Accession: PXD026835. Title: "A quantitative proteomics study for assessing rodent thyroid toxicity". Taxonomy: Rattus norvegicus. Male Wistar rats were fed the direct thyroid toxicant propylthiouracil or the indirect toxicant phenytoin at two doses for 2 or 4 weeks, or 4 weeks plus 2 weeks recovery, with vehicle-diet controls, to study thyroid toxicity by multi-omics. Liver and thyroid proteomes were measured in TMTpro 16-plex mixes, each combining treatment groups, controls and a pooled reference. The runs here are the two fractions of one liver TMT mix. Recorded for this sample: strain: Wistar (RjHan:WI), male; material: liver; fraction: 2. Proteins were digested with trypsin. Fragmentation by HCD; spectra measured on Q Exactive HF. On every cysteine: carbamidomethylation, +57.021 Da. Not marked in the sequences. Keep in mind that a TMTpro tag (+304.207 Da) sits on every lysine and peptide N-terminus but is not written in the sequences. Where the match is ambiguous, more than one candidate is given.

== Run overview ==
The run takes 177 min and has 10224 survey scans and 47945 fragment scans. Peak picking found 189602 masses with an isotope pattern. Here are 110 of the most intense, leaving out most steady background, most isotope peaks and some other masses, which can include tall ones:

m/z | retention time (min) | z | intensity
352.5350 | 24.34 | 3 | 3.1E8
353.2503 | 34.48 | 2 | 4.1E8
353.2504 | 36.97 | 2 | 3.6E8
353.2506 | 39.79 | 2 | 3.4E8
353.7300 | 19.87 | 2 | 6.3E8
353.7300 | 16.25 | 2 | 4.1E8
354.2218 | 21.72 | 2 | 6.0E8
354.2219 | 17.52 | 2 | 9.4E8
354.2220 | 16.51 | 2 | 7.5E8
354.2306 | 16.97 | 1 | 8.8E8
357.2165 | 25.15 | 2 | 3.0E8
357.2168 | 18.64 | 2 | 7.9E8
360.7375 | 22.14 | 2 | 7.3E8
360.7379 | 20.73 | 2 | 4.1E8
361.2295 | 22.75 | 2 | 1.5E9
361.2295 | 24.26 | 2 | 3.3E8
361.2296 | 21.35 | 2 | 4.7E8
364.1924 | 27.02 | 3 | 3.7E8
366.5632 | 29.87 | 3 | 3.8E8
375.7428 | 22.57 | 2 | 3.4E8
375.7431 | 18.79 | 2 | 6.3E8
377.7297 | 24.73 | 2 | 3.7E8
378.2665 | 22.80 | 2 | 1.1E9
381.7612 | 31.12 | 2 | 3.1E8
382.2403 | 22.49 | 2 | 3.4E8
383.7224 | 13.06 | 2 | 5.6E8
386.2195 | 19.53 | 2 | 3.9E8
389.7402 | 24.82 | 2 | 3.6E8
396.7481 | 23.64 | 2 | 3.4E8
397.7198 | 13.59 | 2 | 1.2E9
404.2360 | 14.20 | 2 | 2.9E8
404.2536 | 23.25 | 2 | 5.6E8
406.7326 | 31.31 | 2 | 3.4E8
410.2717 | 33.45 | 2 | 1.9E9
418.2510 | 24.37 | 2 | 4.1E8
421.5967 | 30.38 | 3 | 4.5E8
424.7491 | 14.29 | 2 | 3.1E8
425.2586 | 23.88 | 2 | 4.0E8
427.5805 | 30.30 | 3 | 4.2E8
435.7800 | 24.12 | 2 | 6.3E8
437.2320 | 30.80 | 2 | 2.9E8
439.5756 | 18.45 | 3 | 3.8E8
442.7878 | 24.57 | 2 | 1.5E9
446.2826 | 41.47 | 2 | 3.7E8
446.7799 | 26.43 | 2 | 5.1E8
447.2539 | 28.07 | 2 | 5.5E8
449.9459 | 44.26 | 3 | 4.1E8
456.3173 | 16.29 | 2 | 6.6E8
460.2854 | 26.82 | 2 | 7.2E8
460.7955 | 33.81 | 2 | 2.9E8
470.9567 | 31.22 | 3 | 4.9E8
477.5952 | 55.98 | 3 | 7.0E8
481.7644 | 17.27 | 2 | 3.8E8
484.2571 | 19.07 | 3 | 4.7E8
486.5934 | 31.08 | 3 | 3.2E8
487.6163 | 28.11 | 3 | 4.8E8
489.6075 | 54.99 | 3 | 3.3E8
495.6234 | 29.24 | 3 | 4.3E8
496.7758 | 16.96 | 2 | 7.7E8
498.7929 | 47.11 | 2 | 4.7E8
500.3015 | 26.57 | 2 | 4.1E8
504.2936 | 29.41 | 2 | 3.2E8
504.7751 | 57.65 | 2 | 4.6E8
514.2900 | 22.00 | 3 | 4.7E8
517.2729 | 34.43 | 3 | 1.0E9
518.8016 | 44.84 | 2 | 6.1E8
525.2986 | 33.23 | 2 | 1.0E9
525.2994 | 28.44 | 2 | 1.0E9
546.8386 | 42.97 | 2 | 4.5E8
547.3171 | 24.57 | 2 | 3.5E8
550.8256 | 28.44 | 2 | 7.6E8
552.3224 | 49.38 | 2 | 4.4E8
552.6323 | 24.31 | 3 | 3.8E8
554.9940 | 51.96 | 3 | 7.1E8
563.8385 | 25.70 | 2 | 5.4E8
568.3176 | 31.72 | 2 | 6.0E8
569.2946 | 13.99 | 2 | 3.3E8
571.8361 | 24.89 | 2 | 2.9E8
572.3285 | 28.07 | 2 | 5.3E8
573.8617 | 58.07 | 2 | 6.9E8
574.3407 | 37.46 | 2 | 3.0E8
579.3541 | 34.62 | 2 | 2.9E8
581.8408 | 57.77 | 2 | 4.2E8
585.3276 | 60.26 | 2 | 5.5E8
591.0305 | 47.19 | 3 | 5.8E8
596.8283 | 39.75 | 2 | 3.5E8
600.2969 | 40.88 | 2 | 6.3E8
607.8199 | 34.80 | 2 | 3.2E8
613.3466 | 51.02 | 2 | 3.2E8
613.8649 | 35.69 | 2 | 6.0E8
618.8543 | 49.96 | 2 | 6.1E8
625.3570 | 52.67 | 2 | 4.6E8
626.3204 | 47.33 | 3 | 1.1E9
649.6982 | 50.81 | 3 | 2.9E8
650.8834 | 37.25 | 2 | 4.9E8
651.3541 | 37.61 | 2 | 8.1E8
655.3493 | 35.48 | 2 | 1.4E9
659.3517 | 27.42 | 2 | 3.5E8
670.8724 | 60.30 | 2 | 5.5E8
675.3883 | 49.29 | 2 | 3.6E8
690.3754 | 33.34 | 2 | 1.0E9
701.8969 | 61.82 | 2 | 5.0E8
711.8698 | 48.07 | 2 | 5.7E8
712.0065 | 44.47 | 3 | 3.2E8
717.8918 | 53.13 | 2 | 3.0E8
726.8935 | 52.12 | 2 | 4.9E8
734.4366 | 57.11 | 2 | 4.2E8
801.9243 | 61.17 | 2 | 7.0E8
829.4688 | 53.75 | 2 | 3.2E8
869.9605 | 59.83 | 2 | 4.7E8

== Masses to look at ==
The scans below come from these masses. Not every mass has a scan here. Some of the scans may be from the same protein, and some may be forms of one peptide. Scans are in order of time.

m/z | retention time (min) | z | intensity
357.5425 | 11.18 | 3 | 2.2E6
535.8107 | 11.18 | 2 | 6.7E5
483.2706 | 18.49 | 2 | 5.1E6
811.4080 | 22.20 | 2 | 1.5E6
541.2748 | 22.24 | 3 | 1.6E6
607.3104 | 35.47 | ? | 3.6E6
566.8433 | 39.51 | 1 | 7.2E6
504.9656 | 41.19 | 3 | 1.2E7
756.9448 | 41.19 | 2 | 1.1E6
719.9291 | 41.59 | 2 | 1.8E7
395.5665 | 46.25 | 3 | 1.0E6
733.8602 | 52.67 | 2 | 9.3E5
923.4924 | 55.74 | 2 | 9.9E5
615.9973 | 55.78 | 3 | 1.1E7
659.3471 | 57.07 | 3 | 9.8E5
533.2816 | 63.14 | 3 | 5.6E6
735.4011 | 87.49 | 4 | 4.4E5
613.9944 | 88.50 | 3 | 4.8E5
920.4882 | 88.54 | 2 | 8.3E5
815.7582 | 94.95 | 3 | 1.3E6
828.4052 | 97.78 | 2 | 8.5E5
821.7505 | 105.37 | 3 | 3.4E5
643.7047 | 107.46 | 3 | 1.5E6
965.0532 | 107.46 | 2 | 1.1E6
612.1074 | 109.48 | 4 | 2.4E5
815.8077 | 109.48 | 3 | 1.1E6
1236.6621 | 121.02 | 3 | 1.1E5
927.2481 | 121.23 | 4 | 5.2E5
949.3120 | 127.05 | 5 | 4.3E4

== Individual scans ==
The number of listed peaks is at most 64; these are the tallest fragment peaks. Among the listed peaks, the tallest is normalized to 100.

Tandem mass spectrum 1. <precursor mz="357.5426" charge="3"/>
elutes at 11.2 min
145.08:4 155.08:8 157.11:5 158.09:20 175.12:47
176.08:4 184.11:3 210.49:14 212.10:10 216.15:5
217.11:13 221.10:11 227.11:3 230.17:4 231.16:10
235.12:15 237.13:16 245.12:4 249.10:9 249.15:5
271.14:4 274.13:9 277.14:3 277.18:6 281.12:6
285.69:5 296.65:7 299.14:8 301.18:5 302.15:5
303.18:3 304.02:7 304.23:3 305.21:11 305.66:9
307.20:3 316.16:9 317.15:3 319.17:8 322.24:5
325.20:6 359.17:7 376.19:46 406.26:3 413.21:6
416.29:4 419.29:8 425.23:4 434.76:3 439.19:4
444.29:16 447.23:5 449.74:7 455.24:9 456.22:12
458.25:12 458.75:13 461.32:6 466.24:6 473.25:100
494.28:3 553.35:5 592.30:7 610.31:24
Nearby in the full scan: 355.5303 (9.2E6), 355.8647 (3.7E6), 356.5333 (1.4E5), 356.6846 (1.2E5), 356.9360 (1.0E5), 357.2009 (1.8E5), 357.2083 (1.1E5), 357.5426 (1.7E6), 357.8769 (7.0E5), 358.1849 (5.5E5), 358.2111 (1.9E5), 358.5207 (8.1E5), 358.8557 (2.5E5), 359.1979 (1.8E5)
Candidates, best first:
- RHPGGSR (near certain, 99%)
Identified fragments: 175.12 (y1), 319.17 (y3), 376.19 (y4), 473.25 (y5), 237.13 (y5++), 610.31 (y6), 305.66 (y6++), 461.32 (b1), 231.16 (b1++), 157.11 (y1-H2O), 158.09 (y1-NH3), 245.12 (y2-NH3), 302.15 (y3-NH3), 359.17 (y4-NH3), 455.24 (y5-H2O), 456.22 (y5-NH3), 592.30 (y6-H2O), 296.65 (y6-H2O++), 155.08 (internal-PG), 212.10 (internal-PGG), 235.12 (internal-HP), 299.14 (internal-PGGS), 305.21 (cleaved tag)

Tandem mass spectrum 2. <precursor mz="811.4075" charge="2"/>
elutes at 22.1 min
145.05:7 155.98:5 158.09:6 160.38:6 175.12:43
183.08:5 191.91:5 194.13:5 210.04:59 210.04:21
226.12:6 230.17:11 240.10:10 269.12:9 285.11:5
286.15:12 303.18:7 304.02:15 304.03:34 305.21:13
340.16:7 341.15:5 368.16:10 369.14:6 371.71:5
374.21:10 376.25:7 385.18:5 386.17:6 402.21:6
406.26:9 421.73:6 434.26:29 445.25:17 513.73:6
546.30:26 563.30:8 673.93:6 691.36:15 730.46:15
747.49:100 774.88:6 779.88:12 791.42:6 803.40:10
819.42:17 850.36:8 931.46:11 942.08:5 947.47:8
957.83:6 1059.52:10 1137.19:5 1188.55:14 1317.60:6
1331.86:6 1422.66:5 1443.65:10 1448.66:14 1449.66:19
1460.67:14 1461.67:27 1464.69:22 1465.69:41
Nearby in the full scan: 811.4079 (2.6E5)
Candidates, best first:
- EEQQQETAAQR (near certain, 99%)
Identified fragments: 175.12 (y1), 303.18 (y2), 374.21 (y3), 445.25 (y4), 546.30 (y5), 803.40 (y7), 402.21 (y7++), 931.46 (y8), 1059.52 (y9), 1188.55 (y10), 434.26 (b1), 563.30 (b2), 691.36 (b3), 819.42 (b4), 947.47 (b5), 158.09 (y1-NH3), 286.15 (y2-NH3), 406.26 (a1), 791.42 (a4), 368.16 (internal-EQQ-H2O), 385.18 (internal-QQQ), 386.17 (internal-EQQ), 305.21 (cleaved tag)

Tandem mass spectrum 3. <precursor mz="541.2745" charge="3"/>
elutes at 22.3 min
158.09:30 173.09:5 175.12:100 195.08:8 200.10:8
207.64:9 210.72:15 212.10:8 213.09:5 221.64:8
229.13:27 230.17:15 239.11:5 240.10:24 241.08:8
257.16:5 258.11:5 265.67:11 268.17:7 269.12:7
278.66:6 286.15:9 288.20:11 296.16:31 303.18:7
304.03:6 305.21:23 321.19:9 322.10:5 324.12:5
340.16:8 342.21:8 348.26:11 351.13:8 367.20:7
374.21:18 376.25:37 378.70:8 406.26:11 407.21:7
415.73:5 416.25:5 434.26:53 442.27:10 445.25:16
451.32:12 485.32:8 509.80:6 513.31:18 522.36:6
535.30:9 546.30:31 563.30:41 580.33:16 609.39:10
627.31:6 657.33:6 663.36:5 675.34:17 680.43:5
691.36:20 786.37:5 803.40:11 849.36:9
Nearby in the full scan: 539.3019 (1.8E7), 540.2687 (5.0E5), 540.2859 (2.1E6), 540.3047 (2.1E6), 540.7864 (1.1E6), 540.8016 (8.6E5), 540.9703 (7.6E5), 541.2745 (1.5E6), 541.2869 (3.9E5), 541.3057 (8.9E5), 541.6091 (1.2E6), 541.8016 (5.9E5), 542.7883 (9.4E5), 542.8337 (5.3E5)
Same neutral mass as scan 2, in a different charge state and at about the same time. Shared peaks include that scan's b2, b3, y1, y2, y3, y4, y5 and y7.
Candidates, best first:
- EEQQQETAAQR (near certain, 99%)
Identified fragments: 175.12 (y1), 303.18 (y2), 374.21 (y3), 445.25 (y4), 546.30 (y5), 675.34 (y6), 803.40 (y7), 434.26 (b1), 563.30 (b2), 691.36 (b3), 158.09 (y1-NH3), 286.15 (y2-NH3), 657.33 (y6-H2O), 786.37 (y7-NH3), 406.26 (a1), 535.30 (a2), 663.36 (a3), 173.09 (internal-TA), 200.10 (internal-AQ), 240.10 (internal-EQ-H2O), 258.11 (internal-EQ), 305.21 (cleaved tag)

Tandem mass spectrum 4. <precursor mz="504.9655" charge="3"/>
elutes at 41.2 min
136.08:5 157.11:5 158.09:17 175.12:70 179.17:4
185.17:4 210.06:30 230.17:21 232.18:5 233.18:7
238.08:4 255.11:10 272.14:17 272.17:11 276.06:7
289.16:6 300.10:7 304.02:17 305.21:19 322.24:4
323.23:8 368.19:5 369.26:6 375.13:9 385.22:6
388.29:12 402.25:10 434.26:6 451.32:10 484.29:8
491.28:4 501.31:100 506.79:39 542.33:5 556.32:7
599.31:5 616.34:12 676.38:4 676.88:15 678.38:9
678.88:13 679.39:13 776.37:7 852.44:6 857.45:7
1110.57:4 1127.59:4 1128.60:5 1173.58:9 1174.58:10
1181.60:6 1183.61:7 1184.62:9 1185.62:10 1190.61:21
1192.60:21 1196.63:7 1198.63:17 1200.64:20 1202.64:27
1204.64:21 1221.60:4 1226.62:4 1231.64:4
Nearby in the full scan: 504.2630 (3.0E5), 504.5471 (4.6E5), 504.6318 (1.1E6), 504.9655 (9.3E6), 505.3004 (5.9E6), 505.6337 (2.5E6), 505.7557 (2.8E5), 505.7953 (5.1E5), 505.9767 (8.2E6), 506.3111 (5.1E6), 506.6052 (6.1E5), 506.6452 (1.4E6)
Candidates, best first:
- KCDVLNR (near certain, 99%)
Identified fragments: 175.12 (y1), 289.16 (y2), 402.25 (y3), 501.31 (y4), 616.34 (y5), 776.37 (y6), 369.26 (b1++), 506.79 (b3++), 556.32 (b4++), 157.11 (y1-H2O), 158.09 (y1-NH3), 272.14 (y2-NH3), 385.22 (y3-NH3), 484.29 (y4-NH3), 599.31 (y5-NH3), 375.13 (internal-CDV), 305.21 (cleaved tag)

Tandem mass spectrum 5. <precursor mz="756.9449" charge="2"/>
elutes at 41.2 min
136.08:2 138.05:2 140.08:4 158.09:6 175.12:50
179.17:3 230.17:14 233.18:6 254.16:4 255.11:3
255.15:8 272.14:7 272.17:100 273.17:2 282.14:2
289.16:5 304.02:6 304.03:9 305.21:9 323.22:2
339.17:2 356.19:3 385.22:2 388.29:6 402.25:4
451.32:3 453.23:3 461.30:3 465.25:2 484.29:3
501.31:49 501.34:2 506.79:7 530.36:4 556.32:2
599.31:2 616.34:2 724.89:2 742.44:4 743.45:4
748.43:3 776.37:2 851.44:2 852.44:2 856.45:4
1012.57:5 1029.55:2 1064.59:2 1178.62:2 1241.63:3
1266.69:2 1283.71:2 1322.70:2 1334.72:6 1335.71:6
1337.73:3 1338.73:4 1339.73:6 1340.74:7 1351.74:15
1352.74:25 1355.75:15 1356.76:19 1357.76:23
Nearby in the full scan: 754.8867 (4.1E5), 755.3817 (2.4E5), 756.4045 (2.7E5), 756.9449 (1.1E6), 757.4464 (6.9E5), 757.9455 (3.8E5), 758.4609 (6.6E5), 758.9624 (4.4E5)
The same neutral mass as scan 4, at another charge and at about the same time. Recurring here: scan 4's b4++, y1, y2, y3, y4, y5 and y6.
Candidates, best first:
- KCDVLNR (near certain, 99%)
Identified fragments: 175.12 (y1), 289.16 (y2), 402.25 (y3), 501.31 (y4), 616.34 (y5), 776.37 (y6), 1012.57 (b3), 556.32 (b4++), 158.09 (y1-NH3), 272.14 (y2-NH3), 385.22 (y3-NH3), 484.29 (y4-NH3), 599.31 (y5-NH3), 748.43 (prec-NH3++), 305.21 (cleaved tag)

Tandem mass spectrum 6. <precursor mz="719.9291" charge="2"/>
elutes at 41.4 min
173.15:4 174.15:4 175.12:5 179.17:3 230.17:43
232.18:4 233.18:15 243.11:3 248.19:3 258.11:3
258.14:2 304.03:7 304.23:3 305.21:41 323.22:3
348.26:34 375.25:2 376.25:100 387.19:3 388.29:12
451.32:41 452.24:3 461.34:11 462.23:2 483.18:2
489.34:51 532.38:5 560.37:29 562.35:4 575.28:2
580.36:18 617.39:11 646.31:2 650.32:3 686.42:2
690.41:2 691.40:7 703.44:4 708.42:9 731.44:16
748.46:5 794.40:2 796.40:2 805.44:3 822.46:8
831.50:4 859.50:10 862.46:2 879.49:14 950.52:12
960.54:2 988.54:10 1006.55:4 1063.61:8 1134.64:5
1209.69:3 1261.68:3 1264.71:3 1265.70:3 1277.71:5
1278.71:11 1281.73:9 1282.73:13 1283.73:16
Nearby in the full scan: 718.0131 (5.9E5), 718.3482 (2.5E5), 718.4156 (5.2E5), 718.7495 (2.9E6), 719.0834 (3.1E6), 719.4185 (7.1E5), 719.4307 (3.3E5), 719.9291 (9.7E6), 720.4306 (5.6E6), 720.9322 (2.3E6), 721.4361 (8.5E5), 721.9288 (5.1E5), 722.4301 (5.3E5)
Candidates, best first:
- ALQEQGGK (toss-up, 55%)
- other (toss-up, 45%)
Identified fragments: 451.32 (y1), 822.46 (y5), 950.52 (y6), 1063.61 (y7), 376.25 (b1), 489.34 (b2), 617.39 (b3), 988.54 (b7), 805.44 (y5-NH3), 348.26 (a1), 461.34 (a2), 960.54 (a7), 243.11 (internal-QGG), 258.11 (internal-QE), 305.21 (cleaved tag)

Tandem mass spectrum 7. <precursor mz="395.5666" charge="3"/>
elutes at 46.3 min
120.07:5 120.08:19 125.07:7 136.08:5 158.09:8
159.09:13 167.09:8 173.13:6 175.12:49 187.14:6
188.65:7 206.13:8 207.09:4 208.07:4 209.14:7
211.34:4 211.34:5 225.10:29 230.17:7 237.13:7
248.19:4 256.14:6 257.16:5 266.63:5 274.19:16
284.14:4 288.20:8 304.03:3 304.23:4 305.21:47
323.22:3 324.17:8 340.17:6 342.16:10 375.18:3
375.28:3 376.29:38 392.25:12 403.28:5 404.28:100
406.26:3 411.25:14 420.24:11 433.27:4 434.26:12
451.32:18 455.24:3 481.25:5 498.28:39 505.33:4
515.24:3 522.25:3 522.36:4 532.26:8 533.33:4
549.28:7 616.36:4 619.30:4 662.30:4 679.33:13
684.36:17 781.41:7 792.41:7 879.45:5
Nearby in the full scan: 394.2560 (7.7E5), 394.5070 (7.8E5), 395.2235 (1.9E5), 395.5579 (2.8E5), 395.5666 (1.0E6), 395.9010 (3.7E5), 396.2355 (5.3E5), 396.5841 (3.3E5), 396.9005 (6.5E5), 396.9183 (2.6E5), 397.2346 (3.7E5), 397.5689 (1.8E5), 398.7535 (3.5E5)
Candidates, best first:
- VPWSHVR (near certain, 99%)
Identified fragments: 175.12 (y1), 274.19 (y2), 411.25 (y3), 206.13 (y3++), 498.28 (y4), 684.36 (y5), 781.41 (y6), 404.28 (b1), 158.09 (y1-NH3), 257.16 (y2-NH3), 481.25 (y4-NH3), 376.29 (a1), 207.09 (internal-SH-H2O), 209.14 (internal-HV-CO), 225.10 (internal-SH), 237.13 (internal-HV), 256.14 (internal-PW-CO), 284.14 (internal-PW), 324.17 (internal-SHV), 159.09 (imm(W)), 305.21 (cleaved tag)

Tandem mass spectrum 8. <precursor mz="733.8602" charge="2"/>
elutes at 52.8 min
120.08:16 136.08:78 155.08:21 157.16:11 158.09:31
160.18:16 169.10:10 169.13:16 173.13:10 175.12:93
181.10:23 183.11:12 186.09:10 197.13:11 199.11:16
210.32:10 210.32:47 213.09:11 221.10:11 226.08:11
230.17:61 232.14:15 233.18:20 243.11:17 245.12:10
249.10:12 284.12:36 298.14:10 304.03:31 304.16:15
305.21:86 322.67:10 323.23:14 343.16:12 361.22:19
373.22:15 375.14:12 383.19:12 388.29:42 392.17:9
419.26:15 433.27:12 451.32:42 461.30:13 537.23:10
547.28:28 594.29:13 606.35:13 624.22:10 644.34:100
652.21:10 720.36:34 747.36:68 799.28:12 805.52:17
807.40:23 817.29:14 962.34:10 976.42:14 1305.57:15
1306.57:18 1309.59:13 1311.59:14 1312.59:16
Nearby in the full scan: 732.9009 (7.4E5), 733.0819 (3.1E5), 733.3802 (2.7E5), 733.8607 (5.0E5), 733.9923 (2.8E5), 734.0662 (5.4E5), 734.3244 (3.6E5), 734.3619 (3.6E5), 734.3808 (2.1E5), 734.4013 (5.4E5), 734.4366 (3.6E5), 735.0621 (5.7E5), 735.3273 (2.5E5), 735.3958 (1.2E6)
Candidates, best first:
- WNDINQCGR (near certain, 99%)
Identified fragments: 175.12 (y1), 232.14 (y2), 392.17 (y3), 747.36 (y6), 976.42 (y8), 720.36 (b3), 158.09 (y1-NH3), 375.14 (y3-NH3), 305.21 (cleaved tag)

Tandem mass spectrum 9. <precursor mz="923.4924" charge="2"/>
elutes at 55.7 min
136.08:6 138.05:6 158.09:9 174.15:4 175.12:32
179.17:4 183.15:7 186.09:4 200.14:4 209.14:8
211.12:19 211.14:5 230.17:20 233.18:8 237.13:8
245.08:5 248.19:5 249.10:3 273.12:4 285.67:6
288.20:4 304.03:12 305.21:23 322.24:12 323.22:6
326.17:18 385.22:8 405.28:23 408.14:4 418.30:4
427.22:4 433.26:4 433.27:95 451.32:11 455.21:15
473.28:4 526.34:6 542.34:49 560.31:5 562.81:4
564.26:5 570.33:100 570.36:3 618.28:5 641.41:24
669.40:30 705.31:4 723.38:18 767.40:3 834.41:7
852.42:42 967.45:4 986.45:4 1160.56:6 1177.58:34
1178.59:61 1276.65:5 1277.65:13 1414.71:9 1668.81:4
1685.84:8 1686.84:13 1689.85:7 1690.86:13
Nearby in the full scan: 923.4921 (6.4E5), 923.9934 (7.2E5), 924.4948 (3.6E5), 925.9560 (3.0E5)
Candidates, best first:
- QHVPLDEYSANLR (near certain, 99%)
Identified fragments: 175.12 (y1), 288.20 (y2), 473.28 (y4), 560.31 (y5), 723.38 (y6), 852.42 (y7), 967.45 (y8), 1177.58 (y10), 1276.65 (y11), 433.27 (b1), 570.33 (b2), 669.40 (b3), 158.09 (y1-NH3), 385.22 (y3-NH3), 834.41 (y7-H2O), 1160.56 (y10-NH3), 405.28 (a1), 542.34 (a2), 641.41 (a3), 183.15 (internal-PL-CO), 186.09 (internal-AN), 209.14 (internal-HV-CO), 211.14 (internal-PL), 237.13 (internal-HV), 245.08 (internal-DE), 273.12 (internal-SAN), 326.17 (internal-PLD), 408.14 (internal-DEY), 455.21 (internal-PLDE), 618.28 (internal-PLDEY), 705.31 (internal-PLDEYS), 136.08 (imm(Y)), 305.21 (cleaved tag)

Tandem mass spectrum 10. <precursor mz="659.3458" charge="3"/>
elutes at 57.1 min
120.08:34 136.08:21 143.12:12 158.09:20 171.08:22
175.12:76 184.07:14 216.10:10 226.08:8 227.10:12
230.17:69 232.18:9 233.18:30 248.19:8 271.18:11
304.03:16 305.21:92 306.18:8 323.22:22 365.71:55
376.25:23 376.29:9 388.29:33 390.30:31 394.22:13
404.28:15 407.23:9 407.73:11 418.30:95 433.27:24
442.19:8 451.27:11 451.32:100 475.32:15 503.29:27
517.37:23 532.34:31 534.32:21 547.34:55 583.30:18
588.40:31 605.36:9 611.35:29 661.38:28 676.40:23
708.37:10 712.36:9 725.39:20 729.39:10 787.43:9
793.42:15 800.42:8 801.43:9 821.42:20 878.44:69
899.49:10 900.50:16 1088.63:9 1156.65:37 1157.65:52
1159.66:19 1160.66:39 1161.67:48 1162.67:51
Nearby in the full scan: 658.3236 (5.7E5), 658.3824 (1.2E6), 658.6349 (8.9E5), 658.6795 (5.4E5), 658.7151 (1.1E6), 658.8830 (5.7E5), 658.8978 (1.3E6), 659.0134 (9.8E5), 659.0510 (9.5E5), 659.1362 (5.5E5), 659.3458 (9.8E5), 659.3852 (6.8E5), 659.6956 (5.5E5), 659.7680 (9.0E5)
Candidates, best first:
- LENCGITSANCK via the M+1 peak (near certain, 99%)
Identified fragments: 451.32 (y1), 611.35 (y2), 306.18 (y2++), 725.39 (y3), 418.30 (b1), 547.34 (b2), 661.38 (b3), 821.42 (b4), 878.44 (b5), 708.37 (y3-NH3), 390.30 (a1), 793.42 (a4), 305.21 (cleaved tag)

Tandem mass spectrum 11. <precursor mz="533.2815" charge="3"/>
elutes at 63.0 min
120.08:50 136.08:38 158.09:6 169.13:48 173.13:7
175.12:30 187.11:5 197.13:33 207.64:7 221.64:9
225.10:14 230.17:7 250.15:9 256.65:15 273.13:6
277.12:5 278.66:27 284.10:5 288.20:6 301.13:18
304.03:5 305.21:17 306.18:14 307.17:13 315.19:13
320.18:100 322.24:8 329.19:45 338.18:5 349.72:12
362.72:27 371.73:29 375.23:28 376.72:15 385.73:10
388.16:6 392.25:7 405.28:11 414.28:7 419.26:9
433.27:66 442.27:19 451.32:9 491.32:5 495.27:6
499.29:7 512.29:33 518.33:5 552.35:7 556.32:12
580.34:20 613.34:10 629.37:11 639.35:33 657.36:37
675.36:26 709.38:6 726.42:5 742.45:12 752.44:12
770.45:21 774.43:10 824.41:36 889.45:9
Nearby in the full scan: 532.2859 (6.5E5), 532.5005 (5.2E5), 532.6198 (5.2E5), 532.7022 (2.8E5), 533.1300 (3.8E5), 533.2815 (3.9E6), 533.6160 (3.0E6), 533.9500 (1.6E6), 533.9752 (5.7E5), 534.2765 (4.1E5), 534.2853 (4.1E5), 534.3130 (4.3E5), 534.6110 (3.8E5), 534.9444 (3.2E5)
Candidates, best first:
- QFEDVYHSLR (near certain, 99%)
Identified fragments: 175.12 (y1), 288.20 (y2), 375.23 (y3), 512.29 (y4), 256.65 (y4++), 675.36 (y5), 338.18 (y5++), 774.43 (y6), 889.45 (y7), 433.27 (b1), 580.34 (b2), 709.38 (b3), 824.41 (b4), 158.09 (y1-NH3), 495.27 (y4-NH3), 405.28 (a1), 552.35 (a2), 388.16 (internal-YHS), 120.08 (imm(F)), 136.08 (imm(Y)), 305.21 (cleaved tag)

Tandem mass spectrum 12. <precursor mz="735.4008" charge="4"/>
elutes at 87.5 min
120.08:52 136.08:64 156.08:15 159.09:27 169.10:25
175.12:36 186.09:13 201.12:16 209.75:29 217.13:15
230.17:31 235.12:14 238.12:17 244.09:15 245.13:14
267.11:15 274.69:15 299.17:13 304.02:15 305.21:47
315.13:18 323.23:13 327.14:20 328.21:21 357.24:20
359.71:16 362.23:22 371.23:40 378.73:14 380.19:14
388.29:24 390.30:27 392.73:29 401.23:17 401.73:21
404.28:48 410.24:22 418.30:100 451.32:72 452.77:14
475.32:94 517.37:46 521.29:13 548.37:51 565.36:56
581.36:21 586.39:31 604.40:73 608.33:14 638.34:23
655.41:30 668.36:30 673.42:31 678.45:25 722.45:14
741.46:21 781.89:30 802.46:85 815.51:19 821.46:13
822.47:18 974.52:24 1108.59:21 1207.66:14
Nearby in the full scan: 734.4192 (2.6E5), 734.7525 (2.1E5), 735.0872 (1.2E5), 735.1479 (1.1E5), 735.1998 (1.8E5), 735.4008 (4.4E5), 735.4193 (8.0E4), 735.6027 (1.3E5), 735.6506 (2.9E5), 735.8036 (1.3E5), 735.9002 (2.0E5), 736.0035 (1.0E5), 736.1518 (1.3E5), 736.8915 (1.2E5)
Candidates, best first:
- VISHYAGQDATDPFVAFHINK (near certain, 99%)
Identified fragments: 451.32 (y1), 565.36 (y2), 678.45 (y3), 815.51 (y4), 404.28 (b1), 517.37 (b2), 604.40 (b3), 741.46 (b4), 371.23 (b4++), 452.77 (b5++), 638.34 (b9++), 781.89 (b12++), 586.39 (b3-H2O), 362.23 (b4-H2O++), 315.13 (internal-QDA), 120.08 (imm(F)), 136.08 (imm(Y)), 305.21 (cleaved tag)

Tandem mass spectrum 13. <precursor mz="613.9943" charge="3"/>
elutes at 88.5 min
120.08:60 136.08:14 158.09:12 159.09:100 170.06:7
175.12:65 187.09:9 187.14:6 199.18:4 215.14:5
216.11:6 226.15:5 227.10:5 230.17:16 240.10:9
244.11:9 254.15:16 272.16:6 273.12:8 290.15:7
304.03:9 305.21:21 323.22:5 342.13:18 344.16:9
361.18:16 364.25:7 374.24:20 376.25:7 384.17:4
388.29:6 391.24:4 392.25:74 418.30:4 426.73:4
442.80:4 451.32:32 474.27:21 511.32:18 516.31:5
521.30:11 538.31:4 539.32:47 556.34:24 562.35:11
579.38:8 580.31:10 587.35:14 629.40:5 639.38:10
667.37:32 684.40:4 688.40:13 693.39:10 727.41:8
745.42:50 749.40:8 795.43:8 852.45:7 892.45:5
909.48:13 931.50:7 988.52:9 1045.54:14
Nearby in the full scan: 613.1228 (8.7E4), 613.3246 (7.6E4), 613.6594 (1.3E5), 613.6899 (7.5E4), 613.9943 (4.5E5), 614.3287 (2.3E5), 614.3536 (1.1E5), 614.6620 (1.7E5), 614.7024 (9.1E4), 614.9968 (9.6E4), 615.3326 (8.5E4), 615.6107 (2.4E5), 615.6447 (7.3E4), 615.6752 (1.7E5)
Candidates, best first:
- SFQQGGWGTLLADR (near certain, 99%)
Identified fragments: 175.12 (y1), 290.15 (y2), 361.18 (y3), 474.27 (y4), 587.35 (y5), 688.40 (y6), 745.42 (y7), 931.50 (y8), 988.52 (y9), 1045.54 (y10), 392.25 (b1), 539.32 (b2), 667.37 (b3), 795.43 (b4), 852.45 (b5), 909.48 (b6), 158.09 (y1-NH3), 273.12 (y2-NH3), 344.16 (y3-NH3), 727.41 (y7-H2O), 521.30 (b2-H2O), 892.45 (b6-NH3), 364.25 (a1), 511.32 (a2), 639.38 (a3), 187.14 (internal-TL-CO), 215.14 (internal-TL), 216.11 (internal-GW-CO), 244.11 (internal-GW), 254.15 (internal-GTL-H2O), 272.16 (internal-GTL), 120.08 (imm(F)), 159.09 (imm(W)), 305.21 (cleaved tag)

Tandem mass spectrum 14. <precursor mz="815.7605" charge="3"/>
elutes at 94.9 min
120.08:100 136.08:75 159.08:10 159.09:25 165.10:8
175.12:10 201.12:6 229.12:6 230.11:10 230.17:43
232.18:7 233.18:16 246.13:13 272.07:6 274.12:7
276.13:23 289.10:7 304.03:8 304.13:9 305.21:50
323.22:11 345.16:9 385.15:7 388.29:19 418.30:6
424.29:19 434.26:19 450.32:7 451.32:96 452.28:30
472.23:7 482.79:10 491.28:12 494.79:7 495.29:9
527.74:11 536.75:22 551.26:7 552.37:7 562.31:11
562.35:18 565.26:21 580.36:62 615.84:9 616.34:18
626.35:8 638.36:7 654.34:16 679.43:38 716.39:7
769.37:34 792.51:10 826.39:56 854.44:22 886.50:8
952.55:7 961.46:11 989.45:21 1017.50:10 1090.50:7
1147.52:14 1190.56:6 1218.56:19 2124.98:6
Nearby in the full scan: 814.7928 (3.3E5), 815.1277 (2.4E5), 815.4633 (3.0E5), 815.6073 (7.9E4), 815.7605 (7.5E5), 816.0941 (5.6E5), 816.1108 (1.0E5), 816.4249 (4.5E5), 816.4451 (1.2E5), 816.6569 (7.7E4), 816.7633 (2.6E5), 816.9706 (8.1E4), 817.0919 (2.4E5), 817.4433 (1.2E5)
Candidates, best first:
- FWSEYFTTDRDLEK (near certain, 99%)
Identified fragments: 451.32 (y1), 580.36 (y2), 482.79 (y5++), 452.28 (b1), 638.36 (b2), 854.44 (b4), 1017.50 (b5), 562.35 (y2-H2O), 989.45 (b13-NH3++), 424.29 (a1), 201.12 (internal-DL-CO), 229.12 (internal-DL), 120.08 (imm(F)), 136.08 (imm(Y)), 159.09 (imm(W)), 305.21 (cleaved tag)

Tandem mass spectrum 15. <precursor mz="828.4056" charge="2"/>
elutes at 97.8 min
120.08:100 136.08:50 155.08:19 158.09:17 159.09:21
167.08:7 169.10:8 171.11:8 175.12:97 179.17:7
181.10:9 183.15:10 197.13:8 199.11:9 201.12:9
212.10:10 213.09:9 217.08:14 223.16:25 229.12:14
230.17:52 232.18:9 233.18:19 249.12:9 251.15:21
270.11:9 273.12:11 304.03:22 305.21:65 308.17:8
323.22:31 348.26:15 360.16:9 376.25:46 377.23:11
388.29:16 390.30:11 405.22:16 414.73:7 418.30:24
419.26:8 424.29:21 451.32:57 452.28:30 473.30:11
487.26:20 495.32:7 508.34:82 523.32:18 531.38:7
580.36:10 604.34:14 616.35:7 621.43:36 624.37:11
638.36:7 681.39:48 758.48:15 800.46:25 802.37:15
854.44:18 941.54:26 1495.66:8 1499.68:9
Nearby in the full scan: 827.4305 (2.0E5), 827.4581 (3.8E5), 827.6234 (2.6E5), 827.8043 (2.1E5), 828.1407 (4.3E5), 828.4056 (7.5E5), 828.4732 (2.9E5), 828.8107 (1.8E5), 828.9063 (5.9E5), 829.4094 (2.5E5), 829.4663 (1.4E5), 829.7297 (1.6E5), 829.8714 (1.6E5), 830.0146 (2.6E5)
Compared with scan 14, the neutral mass is about 789.46 Da lighter. Shared peaks include scan 14's b1, b2 and b4.
Candidates, best first:
- FWSEYFTTDR (very likely, 90%)
Identified fragments: 175.12 (y1), 802.37 (y6), 452.28 (b1), 638.36 (b2), 854.44 (b4), 158.09 (y1-NH3), 273.12 (y2-NH3), 424.29 (a1), 120.08 (imm(F)), 136.08 (imm(Y)), 159.09 (imm(W)), 305.21 (cleaved tag)

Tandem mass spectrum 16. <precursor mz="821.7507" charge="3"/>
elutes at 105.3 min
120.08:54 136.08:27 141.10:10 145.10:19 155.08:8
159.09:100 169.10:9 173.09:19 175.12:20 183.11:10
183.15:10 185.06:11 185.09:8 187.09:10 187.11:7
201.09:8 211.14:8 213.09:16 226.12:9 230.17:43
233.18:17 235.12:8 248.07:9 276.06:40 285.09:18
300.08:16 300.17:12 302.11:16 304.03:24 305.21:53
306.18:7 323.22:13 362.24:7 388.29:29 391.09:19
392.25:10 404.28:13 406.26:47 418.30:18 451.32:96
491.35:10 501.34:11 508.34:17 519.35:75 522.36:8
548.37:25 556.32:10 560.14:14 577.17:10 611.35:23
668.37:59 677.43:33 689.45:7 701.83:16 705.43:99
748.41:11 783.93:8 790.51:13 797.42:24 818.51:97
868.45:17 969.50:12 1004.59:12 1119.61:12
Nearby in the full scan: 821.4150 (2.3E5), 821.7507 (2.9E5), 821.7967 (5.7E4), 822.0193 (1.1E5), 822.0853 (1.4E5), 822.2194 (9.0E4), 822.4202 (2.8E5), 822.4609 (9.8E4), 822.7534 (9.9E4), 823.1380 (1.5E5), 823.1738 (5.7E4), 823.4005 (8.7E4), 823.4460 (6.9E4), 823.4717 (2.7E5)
Candidates, best first:
- TLWLWDCDVTAEGCK via the M+1 peak (near certain, 99%)
Identified fragments: 451.32 (y1), 611.35 (y2), 306.18 (y2++), 668.37 (y3), 797.42 (y4), 868.45 (y5), 969.50 (y6), 406.26 (b1), 519.35 (b2), 705.43 (b3), 818.51 (b4), 1004.59 (b5), 1119.61 (b6), 501.34 (b2-H2O), 491.35 (a2), 677.43 (a3), 790.51 (a4), 145.10 (internal-TA-CO), 155.08 (internal-TA-H2O), 173.09 (internal-TA), 201.09 (internal-AE), 248.07 (internal-DC-CO), 276.06 (internal-DC), 300.17 (internal-LW), 302.11 (internal-WD), 391.09 (internal-DCD), 577.17 (internal-WDCD), 159.09 (imm(W)), 305.21 (cleaved tag)

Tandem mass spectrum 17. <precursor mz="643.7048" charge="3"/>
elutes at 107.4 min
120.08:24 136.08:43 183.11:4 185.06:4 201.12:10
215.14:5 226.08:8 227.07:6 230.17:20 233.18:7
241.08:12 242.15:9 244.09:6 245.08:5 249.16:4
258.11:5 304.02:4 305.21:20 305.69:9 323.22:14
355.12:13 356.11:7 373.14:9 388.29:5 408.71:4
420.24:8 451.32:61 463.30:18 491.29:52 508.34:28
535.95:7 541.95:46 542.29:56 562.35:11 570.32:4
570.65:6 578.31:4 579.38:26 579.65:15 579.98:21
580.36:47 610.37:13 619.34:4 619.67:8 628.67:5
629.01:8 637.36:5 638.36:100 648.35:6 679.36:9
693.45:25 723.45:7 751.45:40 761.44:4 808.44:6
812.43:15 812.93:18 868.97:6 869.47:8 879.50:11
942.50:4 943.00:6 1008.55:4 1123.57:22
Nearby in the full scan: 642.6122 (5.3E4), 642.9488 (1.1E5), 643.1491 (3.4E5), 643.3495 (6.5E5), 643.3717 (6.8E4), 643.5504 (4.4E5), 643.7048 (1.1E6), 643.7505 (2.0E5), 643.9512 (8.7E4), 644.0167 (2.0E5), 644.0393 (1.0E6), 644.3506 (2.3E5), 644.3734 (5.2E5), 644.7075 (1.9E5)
Candidates, best first:
- WFLQEDILEK (near certain, 99%)
Identified fragments: 451.32 (y1), 580.36 (y2), 693.45 (y3), 491.29 (b1), 638.36 (b2), 751.45 (b3), 879.50 (b4), 1008.55 (b5), 1123.57 (b6), 562.35 (y2-H2O), 463.30 (a1), 610.37 (a2), 723.45 (a3), 227.07 (internal-ED-H2O), 242.15 (internal-LQ), 245.08 (internal-ED), 258.11 (internal-QE), 355.12 (internal-QED-H2O), 373.14 (internal-QED), 120.08 (imm(F)), 305.21 (cleaved tag)

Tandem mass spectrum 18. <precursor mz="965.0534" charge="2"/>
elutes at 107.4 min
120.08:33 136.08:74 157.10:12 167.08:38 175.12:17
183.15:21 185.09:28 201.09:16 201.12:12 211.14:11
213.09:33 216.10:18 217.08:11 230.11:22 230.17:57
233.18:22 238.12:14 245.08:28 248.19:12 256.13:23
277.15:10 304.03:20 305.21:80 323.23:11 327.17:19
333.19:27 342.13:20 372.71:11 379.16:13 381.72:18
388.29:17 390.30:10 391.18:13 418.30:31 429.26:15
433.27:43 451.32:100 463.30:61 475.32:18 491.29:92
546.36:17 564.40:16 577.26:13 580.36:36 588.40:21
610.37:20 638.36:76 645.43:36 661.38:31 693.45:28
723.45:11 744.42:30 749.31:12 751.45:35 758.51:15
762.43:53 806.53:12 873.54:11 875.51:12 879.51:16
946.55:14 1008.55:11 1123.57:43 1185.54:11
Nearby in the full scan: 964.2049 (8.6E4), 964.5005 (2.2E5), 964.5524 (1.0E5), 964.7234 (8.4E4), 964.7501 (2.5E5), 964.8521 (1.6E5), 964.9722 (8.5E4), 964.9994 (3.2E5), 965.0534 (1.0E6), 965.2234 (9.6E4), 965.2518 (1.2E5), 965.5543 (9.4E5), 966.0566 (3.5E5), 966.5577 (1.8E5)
The same neutral mass as scan 17, at another charge and at about the same time. Recurring here: that scan's b2, b3, b4, b5, b6, y1, y2 and y3.
Candidates, best first:
- WFLQEDILEK (near certain, 99%)
Identified fragments: 451.32 (y1), 580.36 (y2), 693.45 (y3), 806.53 (y4), 491.29 (b1), 638.36 (b2), 751.45 (b3), 879.51 (b4), 1008.55 (b5), 1123.57 (b6), 463.30 (a1), 610.37 (a2), 723.45 (a3), 120.08 (imm(F)), 305.21 (cleaved tag)

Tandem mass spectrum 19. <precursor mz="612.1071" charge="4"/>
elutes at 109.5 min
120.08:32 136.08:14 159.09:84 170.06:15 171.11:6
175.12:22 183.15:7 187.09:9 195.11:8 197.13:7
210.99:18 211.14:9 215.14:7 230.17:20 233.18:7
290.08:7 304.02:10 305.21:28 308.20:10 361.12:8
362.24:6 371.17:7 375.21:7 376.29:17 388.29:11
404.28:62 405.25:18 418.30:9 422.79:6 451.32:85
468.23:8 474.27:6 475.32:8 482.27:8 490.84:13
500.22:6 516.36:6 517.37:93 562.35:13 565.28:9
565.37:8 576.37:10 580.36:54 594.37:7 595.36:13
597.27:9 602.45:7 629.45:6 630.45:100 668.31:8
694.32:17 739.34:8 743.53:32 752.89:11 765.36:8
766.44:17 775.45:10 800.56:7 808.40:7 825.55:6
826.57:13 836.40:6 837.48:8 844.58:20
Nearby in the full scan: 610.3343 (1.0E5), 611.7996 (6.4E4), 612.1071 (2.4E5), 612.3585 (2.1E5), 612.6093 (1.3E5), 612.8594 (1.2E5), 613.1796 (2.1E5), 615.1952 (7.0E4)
Candidates, best first:
- VILITPPPLCEAAWEK (near certain, 99%)
Identified fragments: 451.32 (y1), 580.36 (y2), 766.44 (y3), 837.48 (y4), 752.89 (y10++), 404.28 (b1), 517.37 (b2), 630.45 (b3), 743.53 (b4), 844.58 (b5), 562.35 (y2-H2O), 375.21 (y3-NH3++), 826.57 (b5-H2O), 376.29 (a1), 602.45 (a3), 183.15 (internal-PL-CO), 195.11 (internal-PP), 197.13 (internal-IT-H2O), 211.14 (internal-PL), 215.14 (internal-IT), 290.08 (internal-CE), 308.20 (internal-PPL), 361.12 (internal-CEA), 371.17 (internal-PLC), 405.25 (internal-PPPL), 468.23 (internal-PPLC), 500.22 (internal-PLCE), 565.28 (internal-PPPLC), 597.27 (internal-PPLCE), 668.31 (internal-PPLCEA), 694.32 (internal-PPPLCE), 159.09 (imm(W)), 305.21 (cleaved tag)

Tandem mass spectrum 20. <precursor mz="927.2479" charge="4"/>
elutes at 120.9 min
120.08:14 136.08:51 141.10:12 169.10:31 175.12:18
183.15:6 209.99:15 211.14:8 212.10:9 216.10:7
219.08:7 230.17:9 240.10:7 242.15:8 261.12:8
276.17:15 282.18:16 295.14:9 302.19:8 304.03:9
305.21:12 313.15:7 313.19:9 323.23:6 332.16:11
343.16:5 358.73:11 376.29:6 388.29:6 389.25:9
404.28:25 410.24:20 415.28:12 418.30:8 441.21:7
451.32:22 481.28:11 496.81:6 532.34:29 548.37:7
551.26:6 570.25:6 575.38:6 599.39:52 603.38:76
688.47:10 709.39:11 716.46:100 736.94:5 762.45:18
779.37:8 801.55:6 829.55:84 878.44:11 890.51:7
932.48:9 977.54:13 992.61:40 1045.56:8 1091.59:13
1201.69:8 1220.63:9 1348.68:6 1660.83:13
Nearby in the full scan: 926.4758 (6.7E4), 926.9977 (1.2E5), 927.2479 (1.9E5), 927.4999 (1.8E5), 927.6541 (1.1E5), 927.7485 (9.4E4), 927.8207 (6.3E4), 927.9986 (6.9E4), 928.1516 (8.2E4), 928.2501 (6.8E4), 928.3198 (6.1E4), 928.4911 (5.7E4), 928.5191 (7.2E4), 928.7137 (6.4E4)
Candidates, best first:
- VQALIYPALQALDMNVPSQQENSQYPLLTR via the M+1 peak (near certain, 98%)
Identified fragments: 175.12 (y1), 276.17 (y2), 389.25 (y3), 599.39 (y5), 762.45 (y6), 890.51 (y7), 977.54 (y8), 1091.59 (y9), 1220.63 (y10), 1348.68 (y11), 1660.83 (y14), 404.28 (b1), 532.34 (b2), 603.38 (b3), 716.46 (b4), 829.55 (b5), 992.61 (b6), 376.29 (a1), 575.38 (a3), 688.47 (a4), 801.55 (a5), 141.10 (internal-PA-CO), 169.10 (internal-PA), 183.15 (internal-PL-CO), 211.14 (internal-PL), 216.10 (internal-SQ), 242.15 (internal-LQ), 261.12 (internal-YP), 282.18 (internal-PAL), 295.14 (internal-PSQ-H2O), 313.15 (internal-PSQ), 313.19 (internal-QAL), 332.16 (internal-YPA), 410.24 (internal-PALQ), 441.21 (internal-PSQQ), 481.28 (internal-PALQA), 570.25 (internal-PSQQE), 136.08 (imm(Y)), 305.21 (cleaved tag)

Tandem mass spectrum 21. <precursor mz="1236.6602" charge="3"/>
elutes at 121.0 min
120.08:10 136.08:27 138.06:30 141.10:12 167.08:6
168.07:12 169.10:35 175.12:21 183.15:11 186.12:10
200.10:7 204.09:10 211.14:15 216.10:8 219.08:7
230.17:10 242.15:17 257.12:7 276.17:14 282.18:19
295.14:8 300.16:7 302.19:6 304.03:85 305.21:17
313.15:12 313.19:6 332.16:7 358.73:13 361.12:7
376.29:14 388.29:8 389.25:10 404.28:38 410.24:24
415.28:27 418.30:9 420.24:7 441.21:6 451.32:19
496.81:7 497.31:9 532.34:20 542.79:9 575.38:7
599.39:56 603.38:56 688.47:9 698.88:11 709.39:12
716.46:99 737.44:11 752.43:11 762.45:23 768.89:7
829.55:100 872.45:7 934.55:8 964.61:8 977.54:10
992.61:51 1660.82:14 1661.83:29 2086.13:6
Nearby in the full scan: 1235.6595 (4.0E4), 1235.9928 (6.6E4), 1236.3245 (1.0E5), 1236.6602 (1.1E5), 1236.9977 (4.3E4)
Candidates, best first:
- VQALIYPALQALDMNVPSQQENSQYPLLTR via the M+3 peak (toss-up, 45%)
- VQALIYPALQALDMN[+0.9840]VPSQQENSQYPLLTR via the M+2 peak (long shot, 20%)
- VQALIYPALQ[+0.9840]ALDMNVPSQQENSQYPLLTR via the M+2 peak (long shot, 10%)
- VQALIYPALQALDMNVPSQQEN[+0.9840]SQYPLLTR via the M+2 peak (long shot, 5%)
- other (long shot, 20%)
The 1 Da shift has two readings: isotope or deamidation.
Identified fragments (top candidate): 175.12 (y1), 276.17 (y2), 389.25 (y3), 599.39 (y5), 762.45 (y6), 977.54 (y8), 1660.82 (y14), 404.28 (b1), 532.34 (b2), 603.38 (b3), 716.46 (b4), 829.55 (b5), 992.61 (b6), 186.12 (y3-H2O++), 376.29 (a1), 575.38 (a3), 688.47 (a4), 964.61 (a6), 141.10 (internal-PA-CO), 169.10 (internal-PA), 183.15 (internal-PL-CO), 200.10 (internal-QA), 211.14 (internal-PL), 216.10 (internal-SQ), 242.15 (internal-LQ), 257.12 (internal-QQ), 282.18 (internal-PAL), 295.14 (internal-PSQ-H2O), 300.16 (internal-ALD), 313.15 (internal-PSQ), 313.19 (internal-QAL), 332.16 (internal-YPA), 361.12 (internal-DMN), 410.24 (internal-PALQ), 441.21 (internal-PSQQ), 136.08 (imm(Y)), 305.21 (cleaved tag), 1661.83 (y14 13C)

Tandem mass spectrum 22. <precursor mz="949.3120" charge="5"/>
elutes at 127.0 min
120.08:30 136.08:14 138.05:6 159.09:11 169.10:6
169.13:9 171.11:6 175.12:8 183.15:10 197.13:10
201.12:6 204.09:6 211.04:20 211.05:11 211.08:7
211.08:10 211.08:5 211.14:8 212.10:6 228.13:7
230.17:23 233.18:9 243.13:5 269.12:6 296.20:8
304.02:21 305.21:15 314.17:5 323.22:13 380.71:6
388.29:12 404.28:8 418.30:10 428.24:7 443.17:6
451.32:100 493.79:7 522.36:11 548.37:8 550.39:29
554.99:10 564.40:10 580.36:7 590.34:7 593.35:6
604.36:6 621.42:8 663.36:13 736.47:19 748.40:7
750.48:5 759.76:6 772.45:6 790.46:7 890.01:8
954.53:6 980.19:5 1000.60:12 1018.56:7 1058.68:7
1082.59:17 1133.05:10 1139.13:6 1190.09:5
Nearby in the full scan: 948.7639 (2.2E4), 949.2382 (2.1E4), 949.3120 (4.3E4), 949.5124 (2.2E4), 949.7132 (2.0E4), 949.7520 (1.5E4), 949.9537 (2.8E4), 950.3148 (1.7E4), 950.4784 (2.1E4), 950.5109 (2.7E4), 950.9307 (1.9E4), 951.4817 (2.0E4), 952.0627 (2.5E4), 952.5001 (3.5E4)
Candidates, best first:
- ELSLAGNELKDEGAQLLCESLLEPGCQLESLWVK via the M+1 peak (toss-up, 60%)
- other (toss-up, 40%)
Identified fragments: 451.32 (y1), 550.39 (y2), 736.47 (y3), 890.01 (b11++), 954.53 (b12++), 1018.56 (b14++), 1082.59 (b15++), 1139.13 (b16++), 443.17 (internal-PGCQ), 790.46 (internal-ELKD), 159.09 (imm(W)), 305.21 (cleaved tag)

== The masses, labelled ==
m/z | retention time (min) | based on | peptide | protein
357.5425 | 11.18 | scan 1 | RHPGGSR | Fads1 (or a close relative)
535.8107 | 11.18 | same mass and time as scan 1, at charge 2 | RHPGGSR | Fads1 (or a close relative)
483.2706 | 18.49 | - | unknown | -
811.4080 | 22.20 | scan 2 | EEQQQETAAQR | Ero1a
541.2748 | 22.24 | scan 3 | EEQQQETAAQR | Ero1a
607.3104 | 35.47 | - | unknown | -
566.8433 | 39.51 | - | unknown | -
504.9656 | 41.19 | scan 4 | KCDVLNR | Iah1
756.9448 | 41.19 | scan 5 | KCDVLNR | Iah1
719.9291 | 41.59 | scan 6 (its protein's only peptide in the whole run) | ALQEQGGK (uncertain) | Hook2, if the peptide is right (rests on one peptide)
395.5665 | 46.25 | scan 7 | VPWSHVR | Npepl1
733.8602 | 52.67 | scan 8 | WNDINQCGR | Ero1a
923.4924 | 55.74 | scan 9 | QHVPLDEYSANLR | Iah1
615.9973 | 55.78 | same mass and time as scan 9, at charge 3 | QHVPLDEYSANLR | Iah1
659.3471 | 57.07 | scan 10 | LENCGITSANCK via the M+1 peak | Rnh1
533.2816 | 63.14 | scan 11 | QFEDVYHSLR | Aadac
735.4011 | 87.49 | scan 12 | VISHYAGQDATDPFVAFHINK | Fads1
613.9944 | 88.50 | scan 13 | SFQQGGWGTLLADR | Iah1
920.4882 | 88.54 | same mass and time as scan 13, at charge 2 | SFQQGGWGTLLADR | Iah1
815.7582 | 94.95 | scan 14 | FWSEYFTTDRDLEK | Aadac
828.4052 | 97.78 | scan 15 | FWSEYFTTDR | Aadac
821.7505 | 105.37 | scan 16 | TLWLWDCDVTAEGCK via the M+1 peak | Rnh1
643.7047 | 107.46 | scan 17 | WFLQEDILEK | Aadac
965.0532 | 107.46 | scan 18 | WFLQEDILEK | Aadac
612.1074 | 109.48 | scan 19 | VILITPPPLCEAAWEK | Iah1
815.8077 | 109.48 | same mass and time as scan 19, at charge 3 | VILITPPPLCEAAWEK | Iah1
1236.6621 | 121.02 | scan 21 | VQALIYPALQALDMNVPSQQENSQYPLLTR via the M+3 peak (uncertain) | Aadac
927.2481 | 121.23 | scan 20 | VQALIYPALQALDMNVPSQQENSQYPLLTR via the M+1 peak | Aadac
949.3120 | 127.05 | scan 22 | ELSLAGNELKDEGAQLLCESLLEPGCQLESLWVK via the M+1 peak (uncertain) | Rnh1, if the peptide is right

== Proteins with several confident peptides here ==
- Scans 1 and 12: 2 peptides of Acyl-CoA (8-3)-desaturase (Fads1, Q920R3). These scans cover residues 54-81 of its 447 residues. 1 of the peptides could also come from a close relative.
- Scans 2, 3 and 8: 2 peptides of ERO1-like protein alpha (Ero1a, Q8R4A1). These scans cover residues 24-34 and 88-96 of its 464 residues.
- Scans 4, 5, 9, 13 and 19: 4 peptides of Isoamyl acetate-hydrolyzing esterase 1 homolog (Iah1, Q711G3). These scans cover residues 29-42, 46-52, 100-112 and 128-143 of its 249 residues.
- Scans 10 and 16: 2 peptides of Ribonuclease inhibitor (Rnh1, P29315). These scans cover residues 201-212 and 255-269 of its 456 residues. Scan 22 may belong here too.
- Scans 11, 14, 15, 17, 18, 20 and 21: 5 peptides of Arylacetamide deacetylase (Aadac, Q9QZH8). These scans cover residues 155-174, 213-242 and 248-261 of its 398 residues.